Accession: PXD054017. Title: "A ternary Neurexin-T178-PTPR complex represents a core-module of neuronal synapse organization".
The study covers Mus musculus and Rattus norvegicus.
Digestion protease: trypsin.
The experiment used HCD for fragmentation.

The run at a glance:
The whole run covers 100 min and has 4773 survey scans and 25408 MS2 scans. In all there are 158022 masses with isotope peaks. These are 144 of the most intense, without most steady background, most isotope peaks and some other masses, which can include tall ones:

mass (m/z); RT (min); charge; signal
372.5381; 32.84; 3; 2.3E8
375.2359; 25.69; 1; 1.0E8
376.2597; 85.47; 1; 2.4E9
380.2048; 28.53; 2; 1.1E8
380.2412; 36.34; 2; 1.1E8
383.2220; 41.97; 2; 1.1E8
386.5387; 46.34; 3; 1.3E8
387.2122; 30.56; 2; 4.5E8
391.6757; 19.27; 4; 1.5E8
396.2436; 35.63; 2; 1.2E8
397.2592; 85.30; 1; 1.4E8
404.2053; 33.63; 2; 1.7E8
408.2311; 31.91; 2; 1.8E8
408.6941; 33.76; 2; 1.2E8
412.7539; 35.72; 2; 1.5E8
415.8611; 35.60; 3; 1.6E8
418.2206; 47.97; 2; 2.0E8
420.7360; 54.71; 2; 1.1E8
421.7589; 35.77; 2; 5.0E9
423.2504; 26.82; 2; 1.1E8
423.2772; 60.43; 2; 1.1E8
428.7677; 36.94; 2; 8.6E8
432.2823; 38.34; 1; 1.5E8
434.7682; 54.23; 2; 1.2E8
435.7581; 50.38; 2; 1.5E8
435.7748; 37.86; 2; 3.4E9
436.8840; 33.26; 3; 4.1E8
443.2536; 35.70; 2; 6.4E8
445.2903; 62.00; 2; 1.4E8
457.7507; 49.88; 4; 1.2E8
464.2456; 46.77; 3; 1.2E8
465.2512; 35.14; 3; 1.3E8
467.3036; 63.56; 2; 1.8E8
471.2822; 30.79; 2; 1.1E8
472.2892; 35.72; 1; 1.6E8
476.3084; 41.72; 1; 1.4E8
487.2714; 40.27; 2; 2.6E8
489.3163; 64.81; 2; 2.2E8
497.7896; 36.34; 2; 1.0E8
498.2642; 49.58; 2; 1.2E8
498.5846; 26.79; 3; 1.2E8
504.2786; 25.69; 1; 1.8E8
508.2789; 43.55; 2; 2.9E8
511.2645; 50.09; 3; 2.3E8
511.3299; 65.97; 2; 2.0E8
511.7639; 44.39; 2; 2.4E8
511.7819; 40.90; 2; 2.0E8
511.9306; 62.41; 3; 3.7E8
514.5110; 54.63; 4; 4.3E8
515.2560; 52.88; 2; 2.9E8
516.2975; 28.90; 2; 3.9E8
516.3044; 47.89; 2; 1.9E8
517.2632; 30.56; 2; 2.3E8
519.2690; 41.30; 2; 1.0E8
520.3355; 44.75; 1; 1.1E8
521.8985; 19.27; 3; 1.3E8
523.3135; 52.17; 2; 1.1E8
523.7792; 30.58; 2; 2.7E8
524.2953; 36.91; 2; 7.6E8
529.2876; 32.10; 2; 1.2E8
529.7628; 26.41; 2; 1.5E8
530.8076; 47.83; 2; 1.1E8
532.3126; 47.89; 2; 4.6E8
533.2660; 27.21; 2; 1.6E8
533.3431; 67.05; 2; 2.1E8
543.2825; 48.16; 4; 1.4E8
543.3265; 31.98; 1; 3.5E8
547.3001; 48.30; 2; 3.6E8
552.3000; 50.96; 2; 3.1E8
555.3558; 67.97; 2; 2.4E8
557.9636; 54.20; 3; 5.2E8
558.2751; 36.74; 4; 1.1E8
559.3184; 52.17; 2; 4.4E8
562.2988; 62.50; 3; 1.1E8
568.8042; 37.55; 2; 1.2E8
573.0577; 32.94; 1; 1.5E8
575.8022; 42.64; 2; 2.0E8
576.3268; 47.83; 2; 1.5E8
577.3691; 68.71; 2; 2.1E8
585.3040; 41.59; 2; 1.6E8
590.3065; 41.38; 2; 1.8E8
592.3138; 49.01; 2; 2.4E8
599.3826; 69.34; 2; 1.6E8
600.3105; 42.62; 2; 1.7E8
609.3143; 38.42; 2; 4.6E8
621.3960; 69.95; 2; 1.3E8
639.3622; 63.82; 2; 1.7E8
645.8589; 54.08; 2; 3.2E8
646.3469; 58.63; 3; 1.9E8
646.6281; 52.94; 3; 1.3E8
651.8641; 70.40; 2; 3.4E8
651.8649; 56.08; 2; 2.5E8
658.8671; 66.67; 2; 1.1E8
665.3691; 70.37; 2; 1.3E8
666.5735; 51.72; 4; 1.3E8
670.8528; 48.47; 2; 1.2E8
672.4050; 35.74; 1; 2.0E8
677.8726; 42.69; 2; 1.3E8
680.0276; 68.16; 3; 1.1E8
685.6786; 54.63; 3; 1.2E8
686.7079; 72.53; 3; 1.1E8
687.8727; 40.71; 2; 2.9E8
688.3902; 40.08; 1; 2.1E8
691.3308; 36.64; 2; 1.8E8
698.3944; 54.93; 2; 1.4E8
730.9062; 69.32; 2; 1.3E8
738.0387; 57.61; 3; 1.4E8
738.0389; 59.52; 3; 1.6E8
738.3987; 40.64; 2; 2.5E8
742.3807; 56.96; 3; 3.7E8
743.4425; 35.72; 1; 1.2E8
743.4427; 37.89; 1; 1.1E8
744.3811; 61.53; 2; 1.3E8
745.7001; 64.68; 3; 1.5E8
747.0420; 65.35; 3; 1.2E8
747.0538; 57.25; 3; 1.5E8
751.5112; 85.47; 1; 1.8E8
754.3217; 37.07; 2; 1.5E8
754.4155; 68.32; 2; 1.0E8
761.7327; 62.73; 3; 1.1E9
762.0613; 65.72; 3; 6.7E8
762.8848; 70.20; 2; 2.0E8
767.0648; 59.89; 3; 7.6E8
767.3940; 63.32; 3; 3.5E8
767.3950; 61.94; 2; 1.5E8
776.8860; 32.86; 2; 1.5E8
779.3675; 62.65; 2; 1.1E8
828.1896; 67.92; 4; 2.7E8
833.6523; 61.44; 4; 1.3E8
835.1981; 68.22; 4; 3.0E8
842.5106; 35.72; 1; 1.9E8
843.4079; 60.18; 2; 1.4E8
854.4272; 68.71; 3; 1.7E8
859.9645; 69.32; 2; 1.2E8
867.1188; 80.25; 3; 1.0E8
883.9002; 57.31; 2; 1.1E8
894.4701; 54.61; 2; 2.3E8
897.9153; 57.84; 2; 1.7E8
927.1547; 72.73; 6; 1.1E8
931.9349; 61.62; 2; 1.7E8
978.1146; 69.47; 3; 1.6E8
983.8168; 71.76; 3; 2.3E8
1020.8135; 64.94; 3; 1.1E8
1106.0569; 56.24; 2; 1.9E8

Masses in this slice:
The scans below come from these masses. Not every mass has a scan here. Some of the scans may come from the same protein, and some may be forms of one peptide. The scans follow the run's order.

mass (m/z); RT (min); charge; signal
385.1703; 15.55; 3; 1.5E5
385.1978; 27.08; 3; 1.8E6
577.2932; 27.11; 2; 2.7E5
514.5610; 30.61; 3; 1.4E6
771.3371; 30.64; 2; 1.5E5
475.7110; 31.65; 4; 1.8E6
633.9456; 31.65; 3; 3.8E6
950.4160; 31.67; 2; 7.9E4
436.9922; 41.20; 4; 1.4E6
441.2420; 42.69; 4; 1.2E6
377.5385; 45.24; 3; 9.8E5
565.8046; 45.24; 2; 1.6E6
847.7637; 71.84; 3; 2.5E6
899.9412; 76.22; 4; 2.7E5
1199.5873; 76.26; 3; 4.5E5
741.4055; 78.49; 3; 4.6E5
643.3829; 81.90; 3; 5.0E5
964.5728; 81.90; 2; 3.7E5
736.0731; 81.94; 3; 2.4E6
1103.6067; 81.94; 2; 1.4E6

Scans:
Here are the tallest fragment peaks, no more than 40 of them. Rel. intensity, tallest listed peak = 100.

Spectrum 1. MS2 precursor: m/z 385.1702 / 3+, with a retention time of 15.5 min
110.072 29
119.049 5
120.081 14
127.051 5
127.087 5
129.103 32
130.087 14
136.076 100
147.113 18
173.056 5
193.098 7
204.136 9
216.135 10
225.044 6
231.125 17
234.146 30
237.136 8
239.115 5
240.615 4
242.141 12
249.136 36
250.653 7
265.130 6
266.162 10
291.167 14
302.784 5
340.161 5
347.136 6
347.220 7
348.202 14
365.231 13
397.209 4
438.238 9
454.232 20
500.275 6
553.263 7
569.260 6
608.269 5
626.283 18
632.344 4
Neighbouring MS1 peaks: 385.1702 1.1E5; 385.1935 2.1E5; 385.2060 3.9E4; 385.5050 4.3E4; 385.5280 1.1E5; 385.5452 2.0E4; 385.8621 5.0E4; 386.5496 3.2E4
Leading candidate: THTM[Oxidation]GGDFSGK
Posterior probability: 99%
Source protein: Kinesin-like protein KIF2A (Kif2a, P28740, Mus musculus)
Fragment ions:
- immonium H, 110.072
- immonium F, 120.081
- y1-H2O+, 129.103
- y1-NH3+, 130.087
- y1+, 147.113
- y2+, 204.136
- b2+, 239.115
- y3+, 291.167
- b3+, 340.161
- y4+, 438.238
- y5+, 553.263

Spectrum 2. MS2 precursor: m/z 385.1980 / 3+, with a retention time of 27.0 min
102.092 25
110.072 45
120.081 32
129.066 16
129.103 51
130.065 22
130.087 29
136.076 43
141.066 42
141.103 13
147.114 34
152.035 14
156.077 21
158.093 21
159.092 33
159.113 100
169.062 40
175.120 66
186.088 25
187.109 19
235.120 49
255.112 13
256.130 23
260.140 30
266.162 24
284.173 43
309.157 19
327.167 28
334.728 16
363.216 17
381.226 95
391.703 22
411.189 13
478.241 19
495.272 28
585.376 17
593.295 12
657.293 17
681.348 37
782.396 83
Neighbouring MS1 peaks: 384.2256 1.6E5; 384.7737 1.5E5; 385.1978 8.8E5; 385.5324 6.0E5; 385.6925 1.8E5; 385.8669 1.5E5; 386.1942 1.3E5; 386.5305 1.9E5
Leading candidate: ANSVTWNPHK
Posterior probability: 99%
Source protein: Glutamate decarboxylase 2 (Gad2, Q05683, Rattus norvegicus) (or a close relative)
Fragment ions:
- immonium H, 110.072
- y1-H2O+, 129.103
- y1-NH3+, 130.087
- y1+, 147.114
- a2+, 158.093
- immonium W, 159.092
- int SV-CO, 159.113
- b2-NH3+, 169.062
- b2+, 186.088
- int SV, 187.109
- int PH, 235.120
- b3-H2O+, 255.112
- y2-H2O+, 266.162
- y2+, 284.173
- y3-H2O+, 363.216
- y3+, 381.226
- y6++, 391.703
- y4-NH3+, 478.241
- y4+, 495.272
- y5+, 681.348
- y6+, 782.396

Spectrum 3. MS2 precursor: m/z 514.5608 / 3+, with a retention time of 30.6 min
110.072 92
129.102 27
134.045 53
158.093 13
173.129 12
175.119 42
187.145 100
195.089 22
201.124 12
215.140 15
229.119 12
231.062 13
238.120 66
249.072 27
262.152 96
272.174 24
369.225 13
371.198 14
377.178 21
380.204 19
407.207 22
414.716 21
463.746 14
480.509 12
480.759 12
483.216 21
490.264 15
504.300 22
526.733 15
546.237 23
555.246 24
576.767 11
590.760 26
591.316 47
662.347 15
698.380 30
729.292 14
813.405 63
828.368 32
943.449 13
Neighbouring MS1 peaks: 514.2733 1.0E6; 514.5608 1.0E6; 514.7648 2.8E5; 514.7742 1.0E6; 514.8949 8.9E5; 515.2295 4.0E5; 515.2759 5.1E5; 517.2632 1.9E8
Leading candidate: HGGYENAVHSGALDD
Posterior probability: 99%
Source protein: T-complex protein 1 subunit alpha (Tcp1, P28480, Rattus norvegicus)
Fragment ions:
- immonium H, 110.072
- y1+, 134.045
- b2+, 195.089
- y2-H2O+, 231.062
- y2+, 249.072
- b9++, 483.216
- b10++, 526.733
- b11-H2O++, 546.237
- b11++, 555.246
- b12++, 590.760
- b7+, 729.292
- b8+, 828.368

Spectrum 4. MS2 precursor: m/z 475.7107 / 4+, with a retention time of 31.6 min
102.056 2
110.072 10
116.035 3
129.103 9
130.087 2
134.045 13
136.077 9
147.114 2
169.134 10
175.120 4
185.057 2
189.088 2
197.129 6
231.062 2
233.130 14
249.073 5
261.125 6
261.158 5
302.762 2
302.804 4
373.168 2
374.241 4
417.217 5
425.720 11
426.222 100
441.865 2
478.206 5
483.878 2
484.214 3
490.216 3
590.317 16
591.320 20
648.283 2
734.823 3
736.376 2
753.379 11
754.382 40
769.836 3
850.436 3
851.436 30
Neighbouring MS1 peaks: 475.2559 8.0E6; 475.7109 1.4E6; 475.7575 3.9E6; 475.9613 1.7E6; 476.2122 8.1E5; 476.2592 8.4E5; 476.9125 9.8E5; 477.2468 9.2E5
Against scan 3, this peptide measures about 358.15 Da heavier. Recurring here: scan 3's y1+ and y2+. Shifted by that mass, divided by the ion's charge: that scan's b12++ to 769.836 (b15++ here).
Leading candidate: DDKHGGYENAVHSGALDD
Posterior probability: 90%
Source protein: T-complex protein 1 subunit alpha (Tcp1, P28480, Rattus norvegicus)
Fragment ions:
- immonium E, 102.056
- immonium H, 110.072
- y1-H2O+, 116.035
- y1+, 134.045
- immonium Y, 136.077
- b2+, 231.062
- y2+, 249.073
- b12+++, 441.865
- b4-H2O+, 478.206
- y5+, 490.216
- b15++, 769.836
Further peaks fit a co-eluting peptide: VPYSELGGK (2+), giving y1+ 147.114, b2+ 197.129, y3+ 261.158, y4+ 374.241, y6+ 590.317, y7+ 753.379, y8+ 850.436

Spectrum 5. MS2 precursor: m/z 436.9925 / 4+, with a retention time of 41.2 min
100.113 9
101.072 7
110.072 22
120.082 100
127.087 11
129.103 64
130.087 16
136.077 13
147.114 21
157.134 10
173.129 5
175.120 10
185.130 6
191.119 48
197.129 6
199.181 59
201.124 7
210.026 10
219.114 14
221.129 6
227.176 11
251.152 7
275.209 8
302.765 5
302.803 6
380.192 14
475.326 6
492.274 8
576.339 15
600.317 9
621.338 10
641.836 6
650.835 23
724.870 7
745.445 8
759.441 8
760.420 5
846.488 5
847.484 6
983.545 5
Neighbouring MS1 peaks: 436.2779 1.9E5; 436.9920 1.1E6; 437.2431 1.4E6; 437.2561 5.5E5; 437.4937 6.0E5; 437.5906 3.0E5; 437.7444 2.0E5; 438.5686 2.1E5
Leading candidate: LIAFTSEHSHFSLKK
Posterior probability: 99%
Source protein: Glutamate decarboxylase 2 (Gad2, Q05683, Rattus norvegicus)
Fragment ions:
- immonium H, 110.072
- immonium F, 120.082
- y1-H2O+, 129.103
- y1-NH3+, 130.087
- y1+, 147.114
- int IA-CO, 157.134
- int SL-CO, 173.129
- int IA, 185.130
- int AF-CO, 191.119
- a2+, 199.181
- int SL, 201.124
- int AF, 219.114
- b2+, 227.176
- y2+, 275.209
- y4+, 475.326
- y8++, 492.274
- y10++, 600.317
- y11-H2O++, 641.836
- y11++, 650.835
- y7+, 846.488
- y8+, 983.545

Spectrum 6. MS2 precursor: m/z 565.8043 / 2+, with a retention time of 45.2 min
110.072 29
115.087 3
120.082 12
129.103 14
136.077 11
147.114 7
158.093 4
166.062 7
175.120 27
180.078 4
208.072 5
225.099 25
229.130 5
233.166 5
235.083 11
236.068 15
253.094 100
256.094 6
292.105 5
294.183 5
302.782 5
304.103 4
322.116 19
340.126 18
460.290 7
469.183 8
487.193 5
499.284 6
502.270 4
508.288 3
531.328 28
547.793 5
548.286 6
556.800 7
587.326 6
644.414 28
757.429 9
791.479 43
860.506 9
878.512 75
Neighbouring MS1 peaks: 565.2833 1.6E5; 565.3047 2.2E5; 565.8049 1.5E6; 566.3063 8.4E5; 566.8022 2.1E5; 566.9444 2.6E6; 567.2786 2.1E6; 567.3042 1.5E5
Leading candidate: DHSFIATIAR
Posterior probability: 99%
Source protein: Leucine-rich repeat transmembrane neuronal protein 4 (Lrrtm4, Q80XG9, Mus musculus)
Fragment ions:
- immonium H, 110.072
- immonium F, 120.082
- y1-NH3+, 158.093
- y1+, 175.120
- a2+, 225.099
- y2-NH3+, 229.130
- b2-H2O+, 235.083
- b2+, 253.094
- b3-H2O+, 322.116
- b3+, 340.126
- y4+, 460.290
- b4-H2O+, 469.183
- b4+, 487.193
- y9-H2O++, 499.284
- y9++, 508.288
- y5+, 531.328
- p-H2O++, 556.800
- y6+, 644.414
- y7+, 791.479
- y8-H2O+, 860.506
- y8+, 878.512

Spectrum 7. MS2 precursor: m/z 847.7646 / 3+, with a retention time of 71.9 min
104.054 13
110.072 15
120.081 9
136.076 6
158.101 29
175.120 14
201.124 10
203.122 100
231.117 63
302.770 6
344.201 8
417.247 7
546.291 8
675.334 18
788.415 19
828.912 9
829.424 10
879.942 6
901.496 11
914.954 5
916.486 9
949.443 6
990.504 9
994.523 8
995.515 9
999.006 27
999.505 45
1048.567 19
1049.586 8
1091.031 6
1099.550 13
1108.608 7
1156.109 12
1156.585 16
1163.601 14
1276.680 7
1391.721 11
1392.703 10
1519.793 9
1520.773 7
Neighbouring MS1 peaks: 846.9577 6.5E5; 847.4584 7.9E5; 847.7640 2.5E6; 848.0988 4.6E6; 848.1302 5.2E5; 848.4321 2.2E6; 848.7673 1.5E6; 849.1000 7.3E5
Leading candidate: MVISNPAATHQDIDFLIEEIER
Posterior probability: 99%
Source protein: Glutamate decarboxylase 2 (Gad2, Q05683, Rattus norvegicus)
Fragment ions:
- immonium M, 104.054
- immonium H, 110.072
- immonium F, 120.081
- y1+, 175.120
- int IS, 201.124
- a2+, 203.122
- b2+, 231.117
- b3+, 344.201
- y3+, 417.247
- y4+, 546.291
- y5+, 675.334
- y6+, 788.415
- y13++, 828.912
- y7+, 901.496
- y15++, 914.954
- y17-NH3++, 990.504
- y17++, 999.006
- y17++ isotope, 999.505
- y8+, 1048.567
- y19-NH3++, 1091.031
- y19++, 1099.550
- y9+, 1163.601
- y10+, 1276.680
- y11+, 1391.721
- y12+, 1519.793

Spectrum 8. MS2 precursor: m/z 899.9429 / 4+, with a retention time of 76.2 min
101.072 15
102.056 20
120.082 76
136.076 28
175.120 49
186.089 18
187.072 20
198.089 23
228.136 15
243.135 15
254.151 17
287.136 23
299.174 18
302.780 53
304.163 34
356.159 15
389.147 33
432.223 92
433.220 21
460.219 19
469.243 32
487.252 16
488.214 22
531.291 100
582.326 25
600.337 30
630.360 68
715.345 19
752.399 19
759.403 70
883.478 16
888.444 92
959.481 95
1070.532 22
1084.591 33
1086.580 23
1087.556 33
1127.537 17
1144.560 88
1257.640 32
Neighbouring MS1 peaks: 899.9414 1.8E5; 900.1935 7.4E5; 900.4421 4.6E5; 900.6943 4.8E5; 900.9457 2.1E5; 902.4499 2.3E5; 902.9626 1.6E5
Leading candidate: ASGASILSTLANLEGEETFEATM[Oxidation]LGQAEEVVQER
Posterior probability: 90%
Source protein: T-complex protein 1 subunit alpha (Tcp1, P28480, Rattus norvegicus)
Fragment ions:
- immonium Q, 101.072
- immonium E, 102.056
- immonium F, 120.082
- y1+, 175.120
- int AN, 186.089
- int EG, 187.072
- b3-H2O+, 198.089
- int NL, 228.136
- int LE, 243.135
- b4+, 287.136
- int LAN, 299.174
- y2+, 304.163
- b5-H2O+, 356.159
- y3+, 432.223
- b6-H2O+, 469.243
- b6+, 487.252
- y4+, 531.291
- b7-H2O+, 582.326
- b7+, 600.337
- y5+, 630.360
- y6+, 759.403
- y7+, 888.444
- y8+, 959.481
- b12+, 1086.580
- y10-NH3+, 1127.537
- y10+, 1144.560
- y11+, 1257.640

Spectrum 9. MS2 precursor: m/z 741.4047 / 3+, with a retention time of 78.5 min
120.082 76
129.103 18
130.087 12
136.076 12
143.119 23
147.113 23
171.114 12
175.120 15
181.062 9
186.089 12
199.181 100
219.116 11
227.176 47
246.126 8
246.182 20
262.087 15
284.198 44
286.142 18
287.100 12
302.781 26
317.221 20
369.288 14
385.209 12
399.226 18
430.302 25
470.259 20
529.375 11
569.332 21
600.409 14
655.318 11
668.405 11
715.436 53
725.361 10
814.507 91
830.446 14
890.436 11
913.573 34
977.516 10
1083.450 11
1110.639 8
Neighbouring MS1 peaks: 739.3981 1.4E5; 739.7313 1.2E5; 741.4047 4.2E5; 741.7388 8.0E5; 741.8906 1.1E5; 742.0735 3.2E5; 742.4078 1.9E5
Leading candidate: IIGINGDFFANM[Oxidation]VVDAVLAVK
Posterior probability: 95%
Source protein: T-complex protein 1 subunit alpha (Tcp1, P28480, Rattus norvegicus)
Fragment ions:
- immonium F, 120.082
- y1-H2O+, 129.103
- y1-NH3+, 130.087
- int IG-CO, 143.119
- y1+, 147.113
- int IG, 171.114
- int AN, 186.089
- a2+, 199.181
- b2+, 227.176
- y2+, 246.182
- int NM[Oxidation], 262.087
- b3+, 284.198
- int VDA, 286.142
- int NGD, 287.100
- y3+, 317.221
- int VVDA, 385.209
- int DAVL, 399.226
- y4+, 430.302
- y5+, 529.375
- y6+, 600.409
- y7+, 715.436
- y8+, 814.507
- b8+, 830.446
- y9+, 913.573
- b9+, 977.516

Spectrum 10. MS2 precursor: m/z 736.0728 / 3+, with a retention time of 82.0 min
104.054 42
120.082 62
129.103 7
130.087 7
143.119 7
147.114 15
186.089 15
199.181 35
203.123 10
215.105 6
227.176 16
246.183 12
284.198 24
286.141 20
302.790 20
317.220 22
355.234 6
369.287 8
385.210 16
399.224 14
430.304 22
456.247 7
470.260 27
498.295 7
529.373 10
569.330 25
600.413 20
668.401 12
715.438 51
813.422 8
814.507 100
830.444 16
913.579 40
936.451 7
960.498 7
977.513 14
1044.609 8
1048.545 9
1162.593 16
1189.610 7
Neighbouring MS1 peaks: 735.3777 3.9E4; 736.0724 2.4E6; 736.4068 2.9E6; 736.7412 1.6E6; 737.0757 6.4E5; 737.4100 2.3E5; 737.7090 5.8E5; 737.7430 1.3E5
Against scan 9, the neutral mass is about 16.00 Da lighter. The peaks in common include scan 9's y2+, y3+, y4+, y5+, y6+, y7+, y8+ and y9+.
Leading candidate: IIGINGDFFANMVVDAVLAVK
Posterior probability: 99%
Source protein: T-complex protein 1 subunit alpha (Tcp1, P28480, Rattus norvegicus)
Fragment ions:
- immonium M, 104.054
- immonium F, 120.082
- y1-H2O+, 129.103
- y1-NH3+, 130.087
- y1+, 147.114
- int AN, 186.089
- a2+, 199.181
- int VD, 215.105
- b2+, 227.176
- y2+, 246.183
- b3+, 284.198
- int VDA, 286.141
- y3+, 317.220
- int AVLA, 355.234
- int VVDA, 385.210
- int DAVL, 399.224
- y4+, 430.304
- y5+, 529.373
- y6+, 600.413
- y7+, 715.438
- b8-NH3+, 813.422
- y8+, 814.507
- b8+, 830.444
- y9+, 913.579
- b9+, 977.513
- y10+, 1044.609
- b10+, 1048.545
- b11+, 1162.593

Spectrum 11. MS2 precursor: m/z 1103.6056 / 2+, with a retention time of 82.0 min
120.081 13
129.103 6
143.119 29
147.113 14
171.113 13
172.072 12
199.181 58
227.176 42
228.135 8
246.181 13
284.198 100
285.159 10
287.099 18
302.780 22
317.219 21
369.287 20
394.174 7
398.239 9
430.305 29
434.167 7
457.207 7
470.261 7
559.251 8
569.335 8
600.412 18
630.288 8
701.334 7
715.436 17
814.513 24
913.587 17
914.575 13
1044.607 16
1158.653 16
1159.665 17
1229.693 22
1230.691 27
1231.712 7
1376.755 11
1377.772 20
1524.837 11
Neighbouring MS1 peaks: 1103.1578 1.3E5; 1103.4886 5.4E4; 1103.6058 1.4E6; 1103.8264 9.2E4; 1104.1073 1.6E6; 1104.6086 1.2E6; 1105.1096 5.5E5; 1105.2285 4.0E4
Same neutral mass as scan 10, in a different charge state and at about the same time. The peaks in common include scan 10's y2+, y3+, y4+, y6+, y7+, y8+, y9+ and y10+.
Leading candidate: IIGINGDFFANMVVDAVLAVK
Posterior probability: 99%
Source protein: T-complex protein 1 subunit alpha (Tcp1, P28480, Rattus norvegicus)
Fragment ions:
- immonium F, 120.081
- y1-H2O+, 129.103
- int IG-CO, 143.119
- y1+, 147.113
- int IG, 171.113
- int NG, 172.072
- a2+, 199.181
- b2+, 227.176
- int IN, 228.135
- y2+, 246.181
- b3+, 284.198
- int NGD, 287.099
- y3+, 317.219
- int IGIN, 398.239
- y4+, 430.305
- int NGDF, 434.167
- y6+, 600.412
- y7+, 715.436
- y8+, 814.513
- y9+, 913.587
- y10+, 1044.607
- y11+, 1158.653
- y11+ isotope, 1159.665
- y12+, 1229.693
- y12+ isotope, 1230.691
- y13+, 1376.755

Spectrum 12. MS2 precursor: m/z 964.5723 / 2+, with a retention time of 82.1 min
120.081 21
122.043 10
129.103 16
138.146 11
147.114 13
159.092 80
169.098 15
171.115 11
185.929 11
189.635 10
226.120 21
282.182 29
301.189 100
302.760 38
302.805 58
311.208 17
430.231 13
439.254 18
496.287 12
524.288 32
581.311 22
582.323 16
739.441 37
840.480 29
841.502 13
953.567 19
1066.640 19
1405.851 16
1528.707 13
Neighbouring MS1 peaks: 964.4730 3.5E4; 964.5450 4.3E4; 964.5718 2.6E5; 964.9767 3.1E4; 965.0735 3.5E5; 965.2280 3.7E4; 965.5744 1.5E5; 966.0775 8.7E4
Leading candidate: [Gln->pyro-Glu]-QLLWGPALLITPVLEPGK
Posterior probability: 99%
Source protein: Lysosomal alpha-glucosidase (Gaa, P70699, Mus musculus)
Fragment ions:
- y1-H2O+, 129.103
- y1+, 147.114
- immonium W, 159.092
- int PA, 169.098
- int GPA, 226.120
- int PAL, 282.182
- y3+, 301.189
- y4+, 430.231
- int PVLE, 439.254
- b4+, 524.288
- b5+, 581.311
- y7+, 739.441
- y8+, 840.480
- y9+, 953.567
- y10+, 1066.640

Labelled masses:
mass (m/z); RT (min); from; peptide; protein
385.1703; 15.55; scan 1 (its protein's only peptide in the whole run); THTM[Oxidation]GGDFSGK; Kif2a (rests on one peptide)
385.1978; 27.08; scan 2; ANSVTWNPHK; Gad2 (or a close relative)
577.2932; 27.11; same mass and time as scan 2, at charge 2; ANSVTWNPHK; Gad2 (or a close relative)
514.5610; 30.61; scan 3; HGGYENAVHSGALDD; Tcp1
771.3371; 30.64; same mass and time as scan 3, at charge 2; HGGYENAVHSGALDD; Tcp1
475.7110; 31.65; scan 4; DDKHGGYENAVHSGALDD; Tcp1
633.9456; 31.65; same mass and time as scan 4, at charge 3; DDKHGGYENAVHSGALDD; Tcp1
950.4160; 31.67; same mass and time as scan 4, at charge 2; DDKHGGYENAVHSGALDD; Tcp1
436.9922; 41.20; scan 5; LIAFTSEHSHFSLKK; Gad2
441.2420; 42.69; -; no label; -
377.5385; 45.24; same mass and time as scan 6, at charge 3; DHSFIATIAR; Lrrtm4
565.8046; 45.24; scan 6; DHSFIATIAR; Lrrtm4
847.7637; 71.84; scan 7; MVISNPAATHQDIDFLIEEIER; Gad2
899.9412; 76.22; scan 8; ASGASILSTLANLEGEETFEATM[Oxidation]LGQAEEVVQER; Tcp1
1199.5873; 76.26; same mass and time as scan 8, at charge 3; ASGASILSTLANLEGEETFEATM[Oxidation]LGQAEEVVQER; Tcp1
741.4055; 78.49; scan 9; IIGINGDFFANM[Oxidation]VVDAVLAVK; Tcp1
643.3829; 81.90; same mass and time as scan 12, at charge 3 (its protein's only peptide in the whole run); [Gln->pyro-Glu]-QLLWGPALLITPVLEPGK; Gaa (rests on one peptide)
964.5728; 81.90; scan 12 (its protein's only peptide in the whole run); [Gln->pyro-Glu]-QLLWGPALLITPVLEPGK; Gaa (rests on one peptide)
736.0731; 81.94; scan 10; IIGINGDFFANMVVDAVLAVK; Tcp1
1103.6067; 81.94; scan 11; IIGINGDFFANMVVDAVLAVK; Tcp1

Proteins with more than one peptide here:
- Scans 2, 5 and 7: 3 peptides of Glutamate decarboxylase 2 (Gad2, Q05683, Rattus norvegicus). These scans cover residues 273-287, 387-396 and 559-580 of its 585 residues. 1 of the peptides could also come from a close relative.
- Scans 3, 4, 8, 9, 10 and 11: 4 peptides of T-complex protein 1 subunit alpha (Tcp1, P28480, Rattus norvegicus). These scans cover residues 160-180, 322-355 and 539-556 of its 556 residues.